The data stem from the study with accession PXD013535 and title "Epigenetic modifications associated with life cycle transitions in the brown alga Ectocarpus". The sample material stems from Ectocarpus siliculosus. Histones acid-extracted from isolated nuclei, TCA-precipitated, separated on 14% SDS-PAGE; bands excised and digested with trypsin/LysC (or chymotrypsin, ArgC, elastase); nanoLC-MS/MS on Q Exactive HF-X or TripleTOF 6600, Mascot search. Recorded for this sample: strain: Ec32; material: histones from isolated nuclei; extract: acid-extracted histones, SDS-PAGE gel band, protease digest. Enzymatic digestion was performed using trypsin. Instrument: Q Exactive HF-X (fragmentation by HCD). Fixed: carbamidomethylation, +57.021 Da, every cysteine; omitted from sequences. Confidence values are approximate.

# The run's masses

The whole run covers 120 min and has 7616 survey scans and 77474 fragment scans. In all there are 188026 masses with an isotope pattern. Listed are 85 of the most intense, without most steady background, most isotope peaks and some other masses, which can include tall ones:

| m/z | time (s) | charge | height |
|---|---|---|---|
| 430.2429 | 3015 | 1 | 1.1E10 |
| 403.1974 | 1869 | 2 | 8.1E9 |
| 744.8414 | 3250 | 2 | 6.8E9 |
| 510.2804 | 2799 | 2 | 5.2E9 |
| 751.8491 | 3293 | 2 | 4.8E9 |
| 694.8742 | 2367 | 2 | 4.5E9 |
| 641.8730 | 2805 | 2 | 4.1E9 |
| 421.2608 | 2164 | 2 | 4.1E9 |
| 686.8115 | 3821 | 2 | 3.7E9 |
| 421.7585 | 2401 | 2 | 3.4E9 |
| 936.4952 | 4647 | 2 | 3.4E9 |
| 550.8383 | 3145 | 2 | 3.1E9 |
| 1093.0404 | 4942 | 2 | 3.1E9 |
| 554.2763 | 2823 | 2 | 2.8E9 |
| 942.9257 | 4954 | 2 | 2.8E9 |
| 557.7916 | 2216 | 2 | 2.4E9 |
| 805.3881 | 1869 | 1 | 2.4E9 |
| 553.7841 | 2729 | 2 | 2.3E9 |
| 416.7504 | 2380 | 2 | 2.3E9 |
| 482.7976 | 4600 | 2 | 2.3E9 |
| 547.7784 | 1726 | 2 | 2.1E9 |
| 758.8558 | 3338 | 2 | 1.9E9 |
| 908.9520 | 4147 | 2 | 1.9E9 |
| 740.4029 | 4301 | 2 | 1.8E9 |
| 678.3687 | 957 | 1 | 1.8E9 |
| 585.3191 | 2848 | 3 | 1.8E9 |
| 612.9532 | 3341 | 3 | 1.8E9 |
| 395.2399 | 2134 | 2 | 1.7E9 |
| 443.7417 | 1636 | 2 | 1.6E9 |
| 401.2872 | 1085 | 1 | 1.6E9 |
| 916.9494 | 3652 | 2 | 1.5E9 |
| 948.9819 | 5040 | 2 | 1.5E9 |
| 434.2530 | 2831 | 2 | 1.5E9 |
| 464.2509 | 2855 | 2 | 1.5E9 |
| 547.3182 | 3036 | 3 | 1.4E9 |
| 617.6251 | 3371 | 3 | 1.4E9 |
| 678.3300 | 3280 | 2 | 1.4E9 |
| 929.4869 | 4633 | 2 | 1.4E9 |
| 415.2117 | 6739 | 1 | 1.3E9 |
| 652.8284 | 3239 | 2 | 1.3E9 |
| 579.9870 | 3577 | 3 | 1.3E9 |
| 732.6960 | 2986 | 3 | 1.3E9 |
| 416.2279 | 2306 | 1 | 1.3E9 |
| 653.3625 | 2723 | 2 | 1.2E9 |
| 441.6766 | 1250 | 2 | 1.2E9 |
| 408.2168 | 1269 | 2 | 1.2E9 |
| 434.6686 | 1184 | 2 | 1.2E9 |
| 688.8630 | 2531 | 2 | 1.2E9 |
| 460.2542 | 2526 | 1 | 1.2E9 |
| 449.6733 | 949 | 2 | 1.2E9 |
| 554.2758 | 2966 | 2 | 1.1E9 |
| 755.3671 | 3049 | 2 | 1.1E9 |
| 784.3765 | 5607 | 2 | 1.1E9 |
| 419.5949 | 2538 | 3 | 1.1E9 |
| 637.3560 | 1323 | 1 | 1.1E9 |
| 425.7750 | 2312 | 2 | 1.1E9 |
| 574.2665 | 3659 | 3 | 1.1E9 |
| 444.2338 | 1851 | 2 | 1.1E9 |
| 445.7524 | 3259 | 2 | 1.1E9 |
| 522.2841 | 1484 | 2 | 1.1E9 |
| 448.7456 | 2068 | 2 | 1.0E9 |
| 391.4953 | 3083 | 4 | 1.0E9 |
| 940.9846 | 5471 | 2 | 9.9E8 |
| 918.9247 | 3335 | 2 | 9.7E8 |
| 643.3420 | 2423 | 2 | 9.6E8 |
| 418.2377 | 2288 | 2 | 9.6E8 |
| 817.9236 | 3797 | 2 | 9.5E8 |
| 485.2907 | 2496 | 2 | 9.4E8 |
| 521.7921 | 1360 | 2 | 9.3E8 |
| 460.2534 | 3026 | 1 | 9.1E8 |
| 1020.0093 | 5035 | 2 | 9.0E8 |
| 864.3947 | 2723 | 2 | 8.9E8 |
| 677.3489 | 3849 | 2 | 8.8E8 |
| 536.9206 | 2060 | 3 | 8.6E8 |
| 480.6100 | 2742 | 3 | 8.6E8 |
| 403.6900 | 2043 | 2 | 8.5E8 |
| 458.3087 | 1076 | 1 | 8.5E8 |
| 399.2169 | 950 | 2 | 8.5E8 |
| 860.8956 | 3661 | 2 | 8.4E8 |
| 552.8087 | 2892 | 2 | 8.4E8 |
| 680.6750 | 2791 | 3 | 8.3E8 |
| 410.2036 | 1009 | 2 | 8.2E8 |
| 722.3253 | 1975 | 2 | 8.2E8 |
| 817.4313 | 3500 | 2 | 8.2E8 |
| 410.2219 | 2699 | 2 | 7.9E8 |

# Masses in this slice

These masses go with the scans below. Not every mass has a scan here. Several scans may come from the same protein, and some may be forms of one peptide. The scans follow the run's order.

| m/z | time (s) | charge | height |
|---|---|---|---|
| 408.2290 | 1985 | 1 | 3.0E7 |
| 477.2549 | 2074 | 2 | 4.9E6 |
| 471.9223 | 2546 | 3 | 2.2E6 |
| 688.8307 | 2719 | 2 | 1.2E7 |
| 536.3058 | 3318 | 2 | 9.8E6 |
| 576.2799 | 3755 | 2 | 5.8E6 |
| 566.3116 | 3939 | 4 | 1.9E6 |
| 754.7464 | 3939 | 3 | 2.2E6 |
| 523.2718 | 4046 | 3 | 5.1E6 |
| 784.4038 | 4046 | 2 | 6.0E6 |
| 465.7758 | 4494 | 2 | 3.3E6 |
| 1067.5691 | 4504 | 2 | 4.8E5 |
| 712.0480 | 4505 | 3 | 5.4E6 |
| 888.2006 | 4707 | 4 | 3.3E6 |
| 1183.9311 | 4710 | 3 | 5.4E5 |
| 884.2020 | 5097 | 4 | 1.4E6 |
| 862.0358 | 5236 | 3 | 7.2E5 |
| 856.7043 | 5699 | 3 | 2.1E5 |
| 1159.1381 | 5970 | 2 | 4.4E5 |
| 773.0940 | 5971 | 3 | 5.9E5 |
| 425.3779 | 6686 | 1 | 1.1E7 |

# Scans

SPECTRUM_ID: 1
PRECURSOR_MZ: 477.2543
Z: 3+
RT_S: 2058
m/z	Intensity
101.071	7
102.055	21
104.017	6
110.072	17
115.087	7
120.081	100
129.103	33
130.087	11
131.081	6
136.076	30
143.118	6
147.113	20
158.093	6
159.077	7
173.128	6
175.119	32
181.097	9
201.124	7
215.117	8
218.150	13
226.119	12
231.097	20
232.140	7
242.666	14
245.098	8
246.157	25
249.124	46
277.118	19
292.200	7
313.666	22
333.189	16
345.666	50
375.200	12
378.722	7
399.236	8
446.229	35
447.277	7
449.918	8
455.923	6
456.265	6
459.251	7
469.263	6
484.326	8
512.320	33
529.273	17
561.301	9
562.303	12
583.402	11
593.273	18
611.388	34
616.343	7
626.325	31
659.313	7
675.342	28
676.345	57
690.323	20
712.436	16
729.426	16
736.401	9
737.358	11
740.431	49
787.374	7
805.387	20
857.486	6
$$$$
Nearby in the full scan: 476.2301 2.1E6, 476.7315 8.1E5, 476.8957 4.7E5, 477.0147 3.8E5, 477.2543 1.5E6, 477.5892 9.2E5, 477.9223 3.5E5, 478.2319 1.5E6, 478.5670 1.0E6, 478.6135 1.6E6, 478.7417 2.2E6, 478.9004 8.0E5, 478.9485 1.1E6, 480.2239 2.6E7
Assignments:
102.055  imm E
158.093  y1-NH3
175.119  y1
246.157  y2
313.666  y6-CH4SO²⁺
345.666  y6²⁺
375.200  y3
399.236  b3
455.923  precursor-CH4SO³⁺
484.326  a4
512.320  b4
529.273  y5-CH4SO
593.273  y5
611.388  b5
626.325  y6-CH4SO
690.323  y6
712.436  a6
740.431  b6
Sequence: IRELVEPM(+15.99)AEAR (firm)
From: Thioredoxin (Esi_0023_0152, D8LJ01)

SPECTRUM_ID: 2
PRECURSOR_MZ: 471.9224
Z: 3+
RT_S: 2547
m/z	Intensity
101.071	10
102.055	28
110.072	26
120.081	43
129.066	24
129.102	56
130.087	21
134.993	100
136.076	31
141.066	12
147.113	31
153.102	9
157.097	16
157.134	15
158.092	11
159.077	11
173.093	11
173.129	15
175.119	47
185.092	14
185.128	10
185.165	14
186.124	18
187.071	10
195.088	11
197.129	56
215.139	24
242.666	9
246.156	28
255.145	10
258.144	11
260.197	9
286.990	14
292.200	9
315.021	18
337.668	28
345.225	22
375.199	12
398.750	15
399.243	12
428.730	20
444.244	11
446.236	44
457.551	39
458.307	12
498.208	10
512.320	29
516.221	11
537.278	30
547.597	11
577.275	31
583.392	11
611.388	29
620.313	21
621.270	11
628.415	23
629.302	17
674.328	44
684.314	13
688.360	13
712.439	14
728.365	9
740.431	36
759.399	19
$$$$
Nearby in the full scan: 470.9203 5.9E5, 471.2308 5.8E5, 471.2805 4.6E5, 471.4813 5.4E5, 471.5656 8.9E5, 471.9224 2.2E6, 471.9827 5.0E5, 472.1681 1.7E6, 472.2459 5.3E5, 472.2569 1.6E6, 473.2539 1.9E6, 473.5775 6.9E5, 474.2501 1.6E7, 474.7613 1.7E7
Compared with scan 1, this peptide measures about 16.00 Da lighter. The peaks in common include scan 1's b4, b5, b6, y1, y2 and y3. Moved by the same mass, divided by the ion's charge: scan 1's y5 to 577.275, y6 to 674.328, y6²⁺ to 337.668.
Assignments:
102.055  imm E
158.092  y1-NH3
175.119  y1
246.156  y2
337.668  y6²⁺
375.199  y3
446.236  y4
512.320  b4
577.275  y5
583.392  a5
611.388  b5
674.328  y6
712.439  a6
740.431  b6
Sequence: IRELVEPMAEAR (firm)
From: Thioredoxin (Esi_0023_0152, D8LJ01)

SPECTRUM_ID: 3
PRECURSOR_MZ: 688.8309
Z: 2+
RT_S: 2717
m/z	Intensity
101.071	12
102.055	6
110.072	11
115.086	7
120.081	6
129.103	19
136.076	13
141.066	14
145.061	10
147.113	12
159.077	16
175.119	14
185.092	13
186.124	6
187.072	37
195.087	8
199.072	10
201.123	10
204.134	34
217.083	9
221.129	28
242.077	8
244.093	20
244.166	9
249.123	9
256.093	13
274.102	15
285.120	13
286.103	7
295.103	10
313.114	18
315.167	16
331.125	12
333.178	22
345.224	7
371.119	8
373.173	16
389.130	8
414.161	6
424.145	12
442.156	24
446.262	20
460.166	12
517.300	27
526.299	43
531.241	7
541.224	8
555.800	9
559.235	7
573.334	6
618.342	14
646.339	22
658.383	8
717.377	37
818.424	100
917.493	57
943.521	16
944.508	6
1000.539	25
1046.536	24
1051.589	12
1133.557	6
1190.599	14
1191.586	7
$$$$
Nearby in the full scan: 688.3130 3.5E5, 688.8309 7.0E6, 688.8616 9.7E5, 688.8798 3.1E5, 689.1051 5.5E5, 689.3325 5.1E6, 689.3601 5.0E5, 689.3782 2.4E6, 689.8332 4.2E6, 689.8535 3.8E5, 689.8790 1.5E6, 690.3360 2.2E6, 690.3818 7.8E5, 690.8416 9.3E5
Assignments:
102.055  imm E
129.103  y1-H2O
145.061  int GS
147.113  y1
159.077  a2
186.124  y2-H2O
187.072  b2
199.072  int SE-H2O
201.123  int VT
204.134  y2
217.083  int SE
244.093  b3
256.093  int GSE-H2O
274.102  int GSE
313.114  b4-H2O
315.167  y3-H2O
331.125  b4
333.178  y3
373.173  int GSEV
389.130  int DGSE
442.156  b5-H2O
446.262  y4
460.166  b5
517.300  y5
531.241  a6
541.224  b6-H2O
559.235  b6
646.339  y6
717.377  y7
818.424  y8
917.493  y9
1046.536  y10
1133.557  y11
1190.599  y12
Sequence: ADGSEVTAEALEGK (firm)
From: Thioredoxin (Esi_0023_0152, D8LJ01)

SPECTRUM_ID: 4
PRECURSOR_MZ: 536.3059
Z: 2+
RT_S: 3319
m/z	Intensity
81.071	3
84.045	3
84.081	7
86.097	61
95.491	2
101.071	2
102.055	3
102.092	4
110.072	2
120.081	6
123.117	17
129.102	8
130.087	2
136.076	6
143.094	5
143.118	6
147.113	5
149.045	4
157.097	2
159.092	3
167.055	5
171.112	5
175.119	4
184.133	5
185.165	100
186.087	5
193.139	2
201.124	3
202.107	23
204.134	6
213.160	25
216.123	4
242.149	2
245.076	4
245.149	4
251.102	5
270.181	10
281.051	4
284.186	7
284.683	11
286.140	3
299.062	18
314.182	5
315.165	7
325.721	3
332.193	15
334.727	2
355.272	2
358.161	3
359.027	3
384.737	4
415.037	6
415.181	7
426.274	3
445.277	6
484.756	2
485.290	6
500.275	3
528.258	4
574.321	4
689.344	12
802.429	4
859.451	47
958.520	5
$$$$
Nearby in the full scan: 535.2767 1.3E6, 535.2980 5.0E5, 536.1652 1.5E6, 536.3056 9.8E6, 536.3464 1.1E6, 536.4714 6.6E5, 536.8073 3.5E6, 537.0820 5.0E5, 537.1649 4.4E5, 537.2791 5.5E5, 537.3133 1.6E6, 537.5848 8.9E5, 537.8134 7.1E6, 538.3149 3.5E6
Assignments:
84.045  imm E-H2O
84.081  imm K-NH3
86.097  imm L/I
101.071  imm Q
102.055  imm E
129.102  y1-H2O
130.087  y1-NH3
143.118  int GL-CO
147.113  y1
157.097  int VG
171.112  int GL
185.165  a2
186.087  int QG
204.134  y2
213.160  b2
242.149  int IQ
245.076  int DE
270.181  b3
286.140  int GLD
314.182  y3-H2O
315.165  y3-NH3
332.193  y3
358.161  int LDE
415.181  int GLDE
445.277  y4
574.321  y5
689.344  y6
802.429  y7
859.451  y8
958.520  y9
Sequence: LVGLDEIQGK (firm)
From: Thioredoxin (Esi_0023_0152, D8LJ01)

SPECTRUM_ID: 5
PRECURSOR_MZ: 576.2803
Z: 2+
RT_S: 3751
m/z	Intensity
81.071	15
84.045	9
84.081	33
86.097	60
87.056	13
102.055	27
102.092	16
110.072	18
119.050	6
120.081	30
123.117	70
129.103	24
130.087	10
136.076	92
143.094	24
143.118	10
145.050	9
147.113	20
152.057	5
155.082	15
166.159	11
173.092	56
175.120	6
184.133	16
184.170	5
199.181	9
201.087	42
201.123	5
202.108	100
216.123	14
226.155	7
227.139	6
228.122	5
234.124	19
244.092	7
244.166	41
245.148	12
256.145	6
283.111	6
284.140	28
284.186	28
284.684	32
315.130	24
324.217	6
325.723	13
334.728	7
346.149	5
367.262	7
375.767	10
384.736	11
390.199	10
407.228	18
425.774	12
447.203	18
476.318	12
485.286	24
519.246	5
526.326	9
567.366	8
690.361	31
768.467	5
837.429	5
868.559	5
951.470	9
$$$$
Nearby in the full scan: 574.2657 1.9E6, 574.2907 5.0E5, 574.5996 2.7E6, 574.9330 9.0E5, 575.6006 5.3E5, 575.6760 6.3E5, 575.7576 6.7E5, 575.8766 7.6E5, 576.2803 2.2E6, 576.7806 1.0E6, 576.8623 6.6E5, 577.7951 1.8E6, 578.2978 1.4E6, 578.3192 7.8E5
Assignments:
84.045  imm E-H2O
84.081  imm K-NH3
87.056  imm N
102.055  imm E
120.081  imm F
129.103  y1-H2O
130.087  y1-NH3
136.076  imm Y
147.113  y1
173.092  a2
201.087  b2
226.155  y2-H2O
227.139  y2-NH3
244.166  y2
315.130  b3
390.199  y3-NH3
407.228  y3
447.203  int PWY
690.361  y5
837.429  y6
951.470  y7
Sequence: AENFPWYPK (firm)
From: Thioredoxin (Esi_0023_0152, D8LJ01)

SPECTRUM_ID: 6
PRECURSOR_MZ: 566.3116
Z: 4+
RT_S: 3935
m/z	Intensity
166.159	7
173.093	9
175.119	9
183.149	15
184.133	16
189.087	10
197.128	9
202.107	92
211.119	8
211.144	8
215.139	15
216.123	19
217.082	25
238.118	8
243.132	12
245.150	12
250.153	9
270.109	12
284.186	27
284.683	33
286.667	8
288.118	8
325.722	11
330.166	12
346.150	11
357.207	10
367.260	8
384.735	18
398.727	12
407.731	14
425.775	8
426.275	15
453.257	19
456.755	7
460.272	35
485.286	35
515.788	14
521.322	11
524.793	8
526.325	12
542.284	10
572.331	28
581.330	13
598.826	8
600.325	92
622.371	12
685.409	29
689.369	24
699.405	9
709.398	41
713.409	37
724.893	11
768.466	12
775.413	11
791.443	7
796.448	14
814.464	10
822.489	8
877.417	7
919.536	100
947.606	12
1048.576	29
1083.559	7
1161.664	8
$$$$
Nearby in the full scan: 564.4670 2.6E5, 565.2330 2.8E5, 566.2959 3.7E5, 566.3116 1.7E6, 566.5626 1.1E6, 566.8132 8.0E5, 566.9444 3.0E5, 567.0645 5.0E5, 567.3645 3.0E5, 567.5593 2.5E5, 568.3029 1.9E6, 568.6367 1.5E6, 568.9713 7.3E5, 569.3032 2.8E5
Assignments:
173.093  int TA
183.149  int PL-CO
189.087  int ST
197.128  int LT-H2O
211.119  b2-NH3
211.144  int PL
215.139  int LT
217.082  int SE
243.132  int EI
270.109  int ASE-H2O
288.118  int ASE
330.166  int SEI
357.207  b7²⁺
398.727  b8-H2O²⁺
407.731  b8²⁺
453.257  b5
460.272  y8²⁺
515.788  y9-H2O²⁺
521.322  y4
524.793  y9²⁺
542.284  b11-H2O²⁺
572.331  y10-H2O²⁺
581.330  y10²⁺
598.826  b12-H2O²⁺
600.325  b6
622.371  y5
685.409  a7
689.369  y12²⁺
709.398  y6
713.409  b7
724.893  y13²⁺
775.413  y14²⁺
796.448  b8-H2O
814.464  b8
822.489  y7
919.536  y8
1048.576  y9
1083.559  b11-H2O
1161.664  y10
Sequence: ARPAGFLTASEIEPLSTAFRK (firm)
From: Thioredoxin (Esi_0023_0152, D8LJ01)

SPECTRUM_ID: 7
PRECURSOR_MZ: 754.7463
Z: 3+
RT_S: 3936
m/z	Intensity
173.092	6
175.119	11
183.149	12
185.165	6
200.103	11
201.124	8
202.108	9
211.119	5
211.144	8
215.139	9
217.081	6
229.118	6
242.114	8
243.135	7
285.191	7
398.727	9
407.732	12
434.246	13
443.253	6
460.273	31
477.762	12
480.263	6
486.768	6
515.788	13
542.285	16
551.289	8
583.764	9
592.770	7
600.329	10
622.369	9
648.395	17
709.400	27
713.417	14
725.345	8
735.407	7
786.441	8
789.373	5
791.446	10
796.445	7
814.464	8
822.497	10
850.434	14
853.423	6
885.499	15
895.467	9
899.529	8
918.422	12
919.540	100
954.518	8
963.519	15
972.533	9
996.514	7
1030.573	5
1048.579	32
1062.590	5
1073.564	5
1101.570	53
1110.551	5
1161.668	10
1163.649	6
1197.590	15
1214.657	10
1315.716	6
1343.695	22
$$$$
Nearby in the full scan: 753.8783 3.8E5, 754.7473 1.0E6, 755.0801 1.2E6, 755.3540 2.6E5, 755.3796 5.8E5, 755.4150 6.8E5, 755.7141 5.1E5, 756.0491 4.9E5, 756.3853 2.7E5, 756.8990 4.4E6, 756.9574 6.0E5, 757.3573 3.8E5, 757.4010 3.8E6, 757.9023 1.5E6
Same neutral mass as scan 6, in a different charge state and at about the same time. The peaks in common include that scan's b8²⁺, y5, y6, y7, y8, y8²⁺, y9 and y10.
Assignments:
173.092  int TA
183.149  int PL-CO
201.124  int LS
211.119  b2-NH3
211.144  int PL
215.139  int LT
217.081  int SE
243.135  int EI
398.727  b8-H2O²⁺
407.732  b8²⁺
434.246  b9-H2O²⁺
443.253  b9²⁺
460.273  y8²⁺
477.762  b10-H2O²⁺
486.768  b10²⁺
515.788  y9-H2O²⁺
542.285  b11-H2O²⁺
551.289  b11²⁺
600.329  b6
622.369  y5
709.400  y6
713.417  b7
796.445  b8-H2O
814.464  b8
822.497  y7
885.499  b9
919.540  y8
954.518  b10-H2O
972.533  b10
1030.573  y9-H2O
1048.579  y9
1101.570  b11
1161.668  y10
1214.657  b12
1343.695  b13
Sequence: ARPAGFLTASEIEPLSTAFRK (firm)
From: Thioredoxin (Esi_0023_0152, D8LJ01)

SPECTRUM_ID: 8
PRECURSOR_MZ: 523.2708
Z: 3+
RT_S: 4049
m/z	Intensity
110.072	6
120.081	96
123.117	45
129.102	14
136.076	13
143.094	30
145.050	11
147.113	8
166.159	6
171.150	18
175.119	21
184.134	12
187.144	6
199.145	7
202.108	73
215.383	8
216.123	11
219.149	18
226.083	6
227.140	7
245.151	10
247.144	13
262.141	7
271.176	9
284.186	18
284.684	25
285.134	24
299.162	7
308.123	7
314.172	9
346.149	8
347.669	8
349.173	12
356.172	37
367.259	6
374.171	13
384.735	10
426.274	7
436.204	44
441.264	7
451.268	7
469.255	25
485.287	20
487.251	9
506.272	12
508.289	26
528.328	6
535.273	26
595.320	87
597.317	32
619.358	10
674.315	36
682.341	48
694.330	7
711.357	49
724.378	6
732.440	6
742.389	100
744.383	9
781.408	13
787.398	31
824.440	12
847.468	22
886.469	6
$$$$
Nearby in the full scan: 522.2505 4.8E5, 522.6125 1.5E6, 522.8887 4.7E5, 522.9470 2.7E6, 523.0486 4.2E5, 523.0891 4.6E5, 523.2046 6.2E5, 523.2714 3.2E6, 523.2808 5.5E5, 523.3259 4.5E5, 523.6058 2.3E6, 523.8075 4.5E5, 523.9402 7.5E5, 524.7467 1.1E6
Assignments:
120.081  imm F
129.102  y1-H2O
147.113  y1
262.141  y2
349.173  y3
374.171  int PFE
436.204  y4
487.251  int PFEI
535.273  y5
674.315  b6
682.341  y6
711.357  b13²⁺
781.408  y7
787.398  b7
886.469  b8
Sequence: DGKPFEIVFVSSDK (firm)
From: Thioredoxin (Esi_0023_0152, D8LJ01)
Likely interfering peptide: FHAIQNIFSGYIR (3+, m/z 522.61): y1 175.119, b2 285.134, b3 356.172, y3 451.268, b4 469.255, y4 508.289, y5 595.320, b5 597.317, y6 742.389, b7 824.440

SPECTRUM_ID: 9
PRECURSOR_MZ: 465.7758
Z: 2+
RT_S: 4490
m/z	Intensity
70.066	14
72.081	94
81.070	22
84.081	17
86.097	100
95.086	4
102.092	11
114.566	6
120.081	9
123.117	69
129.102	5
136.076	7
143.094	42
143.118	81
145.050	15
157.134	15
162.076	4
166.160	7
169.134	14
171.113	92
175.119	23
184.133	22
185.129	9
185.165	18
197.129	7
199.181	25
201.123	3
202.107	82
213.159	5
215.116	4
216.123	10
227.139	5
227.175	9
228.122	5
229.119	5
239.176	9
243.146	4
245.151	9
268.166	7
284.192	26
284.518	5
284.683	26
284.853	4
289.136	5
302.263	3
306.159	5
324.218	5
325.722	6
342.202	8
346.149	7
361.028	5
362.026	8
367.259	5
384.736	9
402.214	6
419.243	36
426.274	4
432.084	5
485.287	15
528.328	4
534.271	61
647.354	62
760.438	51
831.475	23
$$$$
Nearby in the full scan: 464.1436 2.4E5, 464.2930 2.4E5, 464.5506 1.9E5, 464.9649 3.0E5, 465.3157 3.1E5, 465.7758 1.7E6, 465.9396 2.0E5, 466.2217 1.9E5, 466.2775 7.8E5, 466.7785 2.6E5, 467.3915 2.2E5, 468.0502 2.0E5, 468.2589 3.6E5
Assignments:
72.081  imm V
86.097  imm L/I
143.118  a2
157.134  int AL-CO
171.113  b2
175.119  y1
185.129  int AL
199.181  int LL-CO
201.123  int LD-CO
227.175  int LL
229.119  int LD
289.136  y2-NH3
306.159  y2
342.202  int LLD
402.214  y3-NH3
419.243  y3
534.271  y4
647.354  y5
760.438  y6
831.475  y7
Sequence: VALLDLMR (firm)
From: Thioredoxin (Esi_0023_0152, D8LJ01)

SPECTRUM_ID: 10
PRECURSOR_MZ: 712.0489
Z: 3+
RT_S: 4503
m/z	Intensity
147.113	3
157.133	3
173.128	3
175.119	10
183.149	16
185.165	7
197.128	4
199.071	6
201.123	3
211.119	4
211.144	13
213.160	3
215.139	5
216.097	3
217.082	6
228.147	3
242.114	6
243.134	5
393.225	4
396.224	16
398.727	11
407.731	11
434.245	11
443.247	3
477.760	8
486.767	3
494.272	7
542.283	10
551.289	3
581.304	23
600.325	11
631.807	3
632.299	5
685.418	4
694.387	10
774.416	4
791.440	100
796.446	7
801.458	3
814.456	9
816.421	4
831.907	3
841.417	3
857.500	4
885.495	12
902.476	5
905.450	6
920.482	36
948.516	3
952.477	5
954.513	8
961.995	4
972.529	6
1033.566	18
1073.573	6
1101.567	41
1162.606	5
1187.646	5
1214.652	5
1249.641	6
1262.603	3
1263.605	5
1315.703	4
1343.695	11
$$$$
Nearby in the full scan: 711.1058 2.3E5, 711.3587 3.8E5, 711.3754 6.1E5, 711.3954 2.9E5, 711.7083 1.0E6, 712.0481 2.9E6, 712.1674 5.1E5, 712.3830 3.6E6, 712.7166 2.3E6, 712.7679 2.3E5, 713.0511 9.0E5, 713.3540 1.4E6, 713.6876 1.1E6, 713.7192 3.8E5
Compared with scan 7, the neutral mass is about 128.09 Da lighter. Recurring here: that scan's b9, b9²⁺, b10, b10²⁺, b11, b11²⁺, b12 and b13. Moved by the same mass, divided by the ion's charge: scan 7's y5 to 494.272 (y4 here), y6 to 581.304 (y5 here), y8 to 791.440 (y7 here), y8²⁺ to 396.224 (y7²⁺ here), y9 to 920.482 (y8 here).
Assignments:
173.128  int LS-CO
175.119  y1
183.149  int PL-CO
197.128  int LT-H2O
199.071  int SE-H2O
201.123  int LS
211.119  b2-NH3
211.144  int PL
215.139  int LT
217.082  int SE
228.147  b2
243.134  int EI
393.225  y3
396.224  y7²⁺
398.727  b8-H2O²⁺
407.731  b8²⁺
434.245  b9-H2O²⁺
443.247  b9²⁺
477.760  b10-H2O²⁺
486.767  b10²⁺
494.272  y4
542.283  b11-H2O²⁺
551.289  b11²⁺
581.304  y5
600.325  b6
694.387  y6
774.416  y7-NH3
791.440  y7
796.446  b8-H2O
814.456  b8
857.500  a9
885.495  b9
902.476  y8-H2O
920.482  y8
954.513  b10-H2O
972.529  b10
1033.566  y9
1073.573  a11
1101.567  b11
1162.606  y10
1214.652  b12
1249.641  y11
1315.703  a13
1343.695  b13
Sequence: ARPAGFLTASEIEPLSTAFR (firm)
From: Thioredoxin (Esi_0023_0152, D8LJ01)

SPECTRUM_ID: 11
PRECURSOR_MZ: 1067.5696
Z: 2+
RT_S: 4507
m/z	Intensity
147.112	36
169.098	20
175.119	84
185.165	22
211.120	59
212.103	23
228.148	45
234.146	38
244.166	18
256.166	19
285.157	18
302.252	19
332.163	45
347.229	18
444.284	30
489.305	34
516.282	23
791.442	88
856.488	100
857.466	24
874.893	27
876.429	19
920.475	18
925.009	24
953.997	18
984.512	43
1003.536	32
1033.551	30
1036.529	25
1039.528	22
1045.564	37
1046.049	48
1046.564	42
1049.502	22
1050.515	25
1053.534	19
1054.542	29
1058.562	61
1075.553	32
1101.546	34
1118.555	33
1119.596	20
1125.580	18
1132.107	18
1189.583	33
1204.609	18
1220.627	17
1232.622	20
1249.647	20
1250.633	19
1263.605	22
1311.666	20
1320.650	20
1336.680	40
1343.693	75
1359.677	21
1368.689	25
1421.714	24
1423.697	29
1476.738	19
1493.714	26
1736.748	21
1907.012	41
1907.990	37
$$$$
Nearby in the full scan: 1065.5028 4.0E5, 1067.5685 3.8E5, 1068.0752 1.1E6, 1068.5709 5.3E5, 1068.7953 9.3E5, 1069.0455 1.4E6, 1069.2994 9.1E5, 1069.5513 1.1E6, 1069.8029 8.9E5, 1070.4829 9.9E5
Same neutral mass as scan 10, in a different charge state and at about the same time. Recurring here: scan 10's b2, b13, y1, y7, y8, y9 and y11.
Assignments:
175.119  y1
211.120  b2-NH3
228.148  b2
791.442  y7
920.475  y8
953.997  y18²⁺
1033.551  y9
1058.562  precursor-H2O²⁺
1232.622  y11-NH3
1249.647  y11
1343.693  b13
1421.714  y13
1423.697  b14-NH3
1907.012  y18
Sequence: ARPAGFLTASEIEPLSTAFR (good)
From: Thioredoxin (Esi_0023_0152, D8LJ01)

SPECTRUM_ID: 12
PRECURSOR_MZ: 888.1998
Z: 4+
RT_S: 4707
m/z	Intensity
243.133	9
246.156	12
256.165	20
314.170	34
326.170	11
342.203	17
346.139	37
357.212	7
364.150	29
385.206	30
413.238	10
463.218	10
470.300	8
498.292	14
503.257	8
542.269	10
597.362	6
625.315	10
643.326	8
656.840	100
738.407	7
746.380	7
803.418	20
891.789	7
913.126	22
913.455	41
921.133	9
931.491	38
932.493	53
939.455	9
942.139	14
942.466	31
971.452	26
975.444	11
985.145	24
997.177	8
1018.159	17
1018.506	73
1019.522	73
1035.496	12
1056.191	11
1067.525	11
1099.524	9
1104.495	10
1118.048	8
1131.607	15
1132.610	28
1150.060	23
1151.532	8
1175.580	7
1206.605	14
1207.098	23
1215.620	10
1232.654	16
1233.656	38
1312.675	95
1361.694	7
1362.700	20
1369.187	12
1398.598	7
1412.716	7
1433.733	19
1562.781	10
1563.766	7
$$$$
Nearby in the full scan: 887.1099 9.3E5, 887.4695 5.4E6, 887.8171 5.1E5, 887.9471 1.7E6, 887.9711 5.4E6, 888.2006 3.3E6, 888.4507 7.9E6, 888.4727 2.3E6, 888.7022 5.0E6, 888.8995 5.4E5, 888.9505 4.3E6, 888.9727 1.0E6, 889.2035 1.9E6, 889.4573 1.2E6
Assignments:
246.156  y2
256.165  b3
314.170  int LAE
326.170  int PEV
342.203  int ELV
357.212  a4
385.206  b4
413.238  int AELV
470.300  a5
498.292  b5
503.257  y4
597.362  b6
746.380  y6
913.126  y24³⁺
913.455  y24³⁺ M+1
939.455  y17-CH4SO²⁺
942.139  y25³⁺
942.466  y25³⁺ M+1
971.452  y17²⁺
975.444  y9
985.145  y26³⁺
1018.159  y27³⁺
1035.496  y18²⁺
1067.525  y19-CH4SO²⁺
1099.524  y19²⁺
1104.495  y10
1118.048  y20-CH4SO²⁺
1150.060  y20²⁺
1206.605  y21²⁺
1207.098  y21²⁺ M+1
1233.656  b12-H2O
1369.187  y24²⁺
1398.598  y12
1412.716  y25²⁺
Sequence: ALAELVESPEVITQKPSFIVFM(+15.99)EGGDKDEQAR (firm)
From: Thioredoxin (Esi_0023_0152, D8LJ01)

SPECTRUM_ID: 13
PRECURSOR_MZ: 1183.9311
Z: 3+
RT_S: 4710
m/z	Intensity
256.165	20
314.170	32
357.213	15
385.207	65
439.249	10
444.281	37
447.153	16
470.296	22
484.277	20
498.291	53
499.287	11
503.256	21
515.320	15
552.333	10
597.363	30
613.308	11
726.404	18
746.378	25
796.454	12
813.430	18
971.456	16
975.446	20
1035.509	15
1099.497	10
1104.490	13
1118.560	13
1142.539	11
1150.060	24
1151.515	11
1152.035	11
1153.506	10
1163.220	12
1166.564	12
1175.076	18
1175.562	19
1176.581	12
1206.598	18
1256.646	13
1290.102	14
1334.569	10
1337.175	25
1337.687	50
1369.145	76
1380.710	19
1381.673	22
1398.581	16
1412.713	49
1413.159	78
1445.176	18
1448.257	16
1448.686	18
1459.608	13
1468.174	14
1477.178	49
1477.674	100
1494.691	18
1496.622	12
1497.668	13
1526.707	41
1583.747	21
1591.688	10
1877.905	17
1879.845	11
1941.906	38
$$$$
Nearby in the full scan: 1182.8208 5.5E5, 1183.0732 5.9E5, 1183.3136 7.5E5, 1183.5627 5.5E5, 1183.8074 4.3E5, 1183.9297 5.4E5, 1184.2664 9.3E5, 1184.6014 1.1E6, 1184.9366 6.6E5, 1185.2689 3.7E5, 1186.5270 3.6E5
The same neutral mass as scan 12, at another charge and at about the same time. Shared peaks include scan 12's y9, y10, y12, y17²⁺, y18²⁺, y20²⁺, y21²⁺ and y25²⁺.
Assignments:
256.165  b3
314.170  int LAE
357.213  a4
385.207  b4
470.296  a5
498.291  b5
503.256  y4
597.363  b6
726.404  b7
746.378  y6
813.430  b8
971.456  y17²⁺
975.446  y9
1035.509  y18²⁺
1104.490  y10
1150.060  y20²⁺
1206.598  y21²⁺
1398.581  y12
1412.713  y25²⁺
1497.668  y13
1877.905  y17-CH4SO
1941.906  y17
Sequence: ALAELVESPEVITQKPSFIVFM(+15.99)EGGDKDEQAR (firm)
From: Thioredoxin (Esi_0023_0152, D8LJ01)

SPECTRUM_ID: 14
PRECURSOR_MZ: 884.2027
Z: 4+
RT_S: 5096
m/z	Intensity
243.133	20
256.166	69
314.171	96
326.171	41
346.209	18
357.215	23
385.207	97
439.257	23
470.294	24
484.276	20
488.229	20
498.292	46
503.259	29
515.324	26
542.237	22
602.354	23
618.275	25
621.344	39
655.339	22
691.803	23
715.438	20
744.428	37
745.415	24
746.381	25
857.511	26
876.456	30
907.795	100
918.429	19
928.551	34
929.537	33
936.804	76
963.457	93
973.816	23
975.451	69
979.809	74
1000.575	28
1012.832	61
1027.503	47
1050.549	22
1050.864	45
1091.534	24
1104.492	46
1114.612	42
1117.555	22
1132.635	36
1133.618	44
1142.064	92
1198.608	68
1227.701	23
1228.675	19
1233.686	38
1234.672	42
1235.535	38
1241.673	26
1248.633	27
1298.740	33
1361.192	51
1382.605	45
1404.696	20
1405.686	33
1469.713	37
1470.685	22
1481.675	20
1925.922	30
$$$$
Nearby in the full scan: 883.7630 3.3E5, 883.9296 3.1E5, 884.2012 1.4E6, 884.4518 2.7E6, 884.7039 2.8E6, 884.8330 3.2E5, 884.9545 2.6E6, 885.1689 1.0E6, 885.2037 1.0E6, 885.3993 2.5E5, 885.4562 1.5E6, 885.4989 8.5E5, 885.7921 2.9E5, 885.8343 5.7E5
Against scan 12, this peptide measures about 15.99 Da lighter. Shared peaks include that scan's b3, b4, b5, y4, y6, y9 and y10. Shifted by that mass, divided by the ion's charge: that scan's y12 to 1382.605, y17²⁺ to 963.457, y18²⁺ to 1027.503, y19²⁺ to 1091.534, y20²⁺ to 1142.064.
Assignments:
243.133  int EL
256.166  b3
314.171  int LAE
326.171  int PEV
357.215  a4
385.207  b4
439.257  int PEVI
470.294  a5
488.229  y9²⁺
498.292  b5
503.259  y4
618.275  y5
691.803  y12²⁺
746.381  y6
907.795  y24³⁺
918.429  y8
936.804  y25³⁺
963.457  y17²⁺
975.451  y9
979.809  y26³⁺
1012.832  y27³⁺
1027.503  y18²⁺
1050.549  y28³⁺
1091.534  y19²⁺
1104.492  y10
1142.064  y20²⁺
1198.608  y21²⁺
1233.686  b12-H2O
1235.535  y11
1361.192  y24²⁺
1382.605  y12
1404.696  y25²⁺
1481.675  y13
1925.922  y17
Sequence: ALAELVESPEVITQKPSFIVFMEGGDKDEQAR (firm)
From: Thioredoxin (Esi_0023_0152, D8LJ01)
Likely interfering peptide: LRLQNVAQGNFIALNGDILSPLASK (3+, m/z 884.83): y5 515.324, y6 602.354, y7 715.438, y10 1000.575, y11 1114.612, y12 1227.701, b11 1241.673, y13 1298.740

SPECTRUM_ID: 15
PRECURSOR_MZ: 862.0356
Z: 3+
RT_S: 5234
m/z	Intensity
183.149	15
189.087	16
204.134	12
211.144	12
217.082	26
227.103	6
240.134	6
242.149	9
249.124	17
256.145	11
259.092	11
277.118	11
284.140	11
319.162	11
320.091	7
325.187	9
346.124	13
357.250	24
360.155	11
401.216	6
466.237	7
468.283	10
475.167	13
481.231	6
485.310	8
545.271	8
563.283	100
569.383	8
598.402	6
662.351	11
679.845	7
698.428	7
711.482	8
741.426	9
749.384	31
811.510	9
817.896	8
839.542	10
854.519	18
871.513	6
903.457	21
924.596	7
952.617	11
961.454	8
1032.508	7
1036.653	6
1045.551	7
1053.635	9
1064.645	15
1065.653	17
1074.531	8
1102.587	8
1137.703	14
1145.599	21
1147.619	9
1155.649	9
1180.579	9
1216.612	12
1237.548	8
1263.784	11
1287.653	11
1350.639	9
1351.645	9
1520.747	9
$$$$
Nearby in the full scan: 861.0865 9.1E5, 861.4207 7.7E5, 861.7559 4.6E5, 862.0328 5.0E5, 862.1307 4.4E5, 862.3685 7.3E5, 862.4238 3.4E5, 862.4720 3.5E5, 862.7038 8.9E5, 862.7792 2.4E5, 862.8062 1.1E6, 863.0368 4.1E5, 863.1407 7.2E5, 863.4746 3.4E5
Assignments:
189.087  a2
204.134  y2
217.082  b2
319.162  y3
320.091  int M(+15.99)GD
346.124  b3
360.155  int PFD
475.167  b4
545.271  y5-H2O
563.283  y5
662.351  y6
749.384  y7
1145.599  y10
Sequence: SEEEFSTYM(+15.99)GDM(+15.99)PWLSVPFDGK (good)
From: Thioredoxin (Esi_0023_0152, D8LJ01)

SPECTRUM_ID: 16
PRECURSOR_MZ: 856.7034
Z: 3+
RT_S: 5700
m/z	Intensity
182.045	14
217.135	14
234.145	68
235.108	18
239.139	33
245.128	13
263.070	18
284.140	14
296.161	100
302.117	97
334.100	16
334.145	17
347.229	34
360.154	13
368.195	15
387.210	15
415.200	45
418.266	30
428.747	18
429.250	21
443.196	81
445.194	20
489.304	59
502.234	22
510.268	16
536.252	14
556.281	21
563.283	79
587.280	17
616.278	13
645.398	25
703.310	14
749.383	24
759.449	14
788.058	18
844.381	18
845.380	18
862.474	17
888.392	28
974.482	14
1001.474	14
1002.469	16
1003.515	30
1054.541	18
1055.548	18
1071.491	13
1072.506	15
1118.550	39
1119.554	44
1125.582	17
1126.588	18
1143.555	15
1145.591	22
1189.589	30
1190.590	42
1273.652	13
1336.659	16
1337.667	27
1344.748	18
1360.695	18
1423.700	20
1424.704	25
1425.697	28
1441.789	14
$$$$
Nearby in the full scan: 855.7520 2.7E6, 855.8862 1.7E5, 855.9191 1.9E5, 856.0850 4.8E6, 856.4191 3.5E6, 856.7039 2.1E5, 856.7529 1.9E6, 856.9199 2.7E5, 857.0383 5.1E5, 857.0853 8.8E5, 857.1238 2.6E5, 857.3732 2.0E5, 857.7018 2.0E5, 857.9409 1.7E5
Assignments:
563.283  y5
749.383  y7
862.474  y8
1145.591  y10
Sequence: SEEEFSTYM(+15.99)GDMPWLSVPFDGK (speculative); else SEEEFSTYMGDM(+15.99)PWLSVPFDGK (speculative)
From: Thioredoxin (Esi_0023_0152, D8LJ01), if the peptide is right

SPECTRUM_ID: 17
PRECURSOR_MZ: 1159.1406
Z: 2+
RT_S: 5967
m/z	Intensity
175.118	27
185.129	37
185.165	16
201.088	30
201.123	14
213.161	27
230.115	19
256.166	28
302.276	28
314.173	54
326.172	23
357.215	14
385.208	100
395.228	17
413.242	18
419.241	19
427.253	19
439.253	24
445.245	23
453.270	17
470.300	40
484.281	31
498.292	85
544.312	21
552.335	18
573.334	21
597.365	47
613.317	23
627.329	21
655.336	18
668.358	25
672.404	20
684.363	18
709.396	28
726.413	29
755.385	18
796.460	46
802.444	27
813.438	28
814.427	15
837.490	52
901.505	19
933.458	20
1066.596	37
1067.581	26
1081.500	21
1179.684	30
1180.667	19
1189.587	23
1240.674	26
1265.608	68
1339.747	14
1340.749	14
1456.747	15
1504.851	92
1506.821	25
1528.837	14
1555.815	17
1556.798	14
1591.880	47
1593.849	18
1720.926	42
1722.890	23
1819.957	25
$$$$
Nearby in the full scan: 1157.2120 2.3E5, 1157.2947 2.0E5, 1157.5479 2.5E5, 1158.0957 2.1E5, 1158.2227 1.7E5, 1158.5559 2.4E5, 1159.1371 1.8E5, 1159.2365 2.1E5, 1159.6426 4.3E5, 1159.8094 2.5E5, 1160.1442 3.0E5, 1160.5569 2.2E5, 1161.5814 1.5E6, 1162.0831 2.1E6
Against scan 14, the neutral mass is about 1216.52 Da lighter. The peaks in common include that scan's b3, b4 and b5. Moved by the same mass: that scan's y17 to 709.396 (y6 here).
Assignments:
185.129  b2
185.165  int LV-CO
201.088  int AE
213.161  int LV
230.115  int TQ
256.166  b3
314.173  int LAE
326.172  int PEV
357.215  a4
385.208  b4
413.242  int AELV
439.253  int PEVI
445.245  int PSFI
470.300  a5
498.292  b5
544.312  int PSFIV
597.365  b6
709.396  y6
726.413  b7
813.438  b8
837.490  y7
901.505  y16-H2O²⁺
1066.596  y9
1179.684  y10
1504.851  y13
1591.880  y14
1720.926  y15
Sequence: ALAELVESPEVITQKPSFIVF (firm)
From: Thioredoxin (Esi_0023_0152, D8LJ01)

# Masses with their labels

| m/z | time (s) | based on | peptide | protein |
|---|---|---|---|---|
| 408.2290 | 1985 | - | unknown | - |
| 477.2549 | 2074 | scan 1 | IRELVEPM(+15.99)AEAR | Thioredoxin (D8LJ01) |
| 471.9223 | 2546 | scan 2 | IRELVEPMAEAR | Thioredoxin (D8LJ01) |
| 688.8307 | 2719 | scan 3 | ADGSEVTAEALEGK | Thioredoxin (D8LJ01) |
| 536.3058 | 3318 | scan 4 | LVGLDEIQGK | Thioredoxin (D8LJ01) |
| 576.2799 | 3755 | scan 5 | AENFPWYPK | Thioredoxin (D8LJ01) |
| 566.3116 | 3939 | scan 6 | ARPAGFLTASEIEPLSTAFRK | Thioredoxin (D8LJ01) |
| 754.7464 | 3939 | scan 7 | ARPAGFLTASEIEPLSTAFRK | Thioredoxin (D8LJ01) |
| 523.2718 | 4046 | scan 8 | DGKPFEIVFVSSDK | Thioredoxin (D8LJ01) |
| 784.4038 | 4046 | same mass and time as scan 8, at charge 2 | DGKPFEIVFVSSDK | Thioredoxin (D8LJ01) |
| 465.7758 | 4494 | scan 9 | VALLDLMR | Thioredoxin (D8LJ01) |
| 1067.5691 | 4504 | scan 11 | ARPAGFLTASEIEPLSTAFR | Thioredoxin (D8LJ01) |
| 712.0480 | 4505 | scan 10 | ARPAGFLTASEIEPLSTAFR | Thioredoxin (D8LJ01) |
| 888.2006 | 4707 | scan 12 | ALAELVESPEVITQKPSFIVFM(+15.99)EGGDKDEQAR | Thioredoxin (D8LJ01) |
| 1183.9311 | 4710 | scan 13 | ALAELVESPEVITQKPSFIVFM(+15.99)EGGDKDEQAR | Thioredoxin (D8LJ01) |
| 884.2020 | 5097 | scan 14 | ALAELVESPEVITQKPSFIVFMEGGDKDEQAR | Thioredoxin (D8LJ01) |
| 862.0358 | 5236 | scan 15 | SEEEFSTYM(+15.99)GDM(+15.99)PWLSVPFDGK | Thioredoxin (D8LJ01) |
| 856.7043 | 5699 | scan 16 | SEEEFSTYM(+15.99)GDMPWLSVPFDGK (only a guess) | Thioredoxin (D8LJ01), if the peptide is right |
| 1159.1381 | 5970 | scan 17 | ALAELVESPEVITQKPSFIVF | Thioredoxin (D8LJ01) |
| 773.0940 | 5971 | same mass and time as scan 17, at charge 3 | ALAELVESPEVITQKPSFIVF | Thioredoxin (D8LJ01) |
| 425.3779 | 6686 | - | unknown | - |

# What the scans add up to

- Scans 1, 2, 3, 4, 5, 6, 7, 8, 9, 10, 11, 12, 13, 14, 15 and 17: 11 peptides of Thioredoxin (Esi_0023_0152, D8LJ01). These scans cover residues 246-259, 290-325, 366-418, 427-457 and 472-479 of its 528 residues. Scan 16 may belong here too.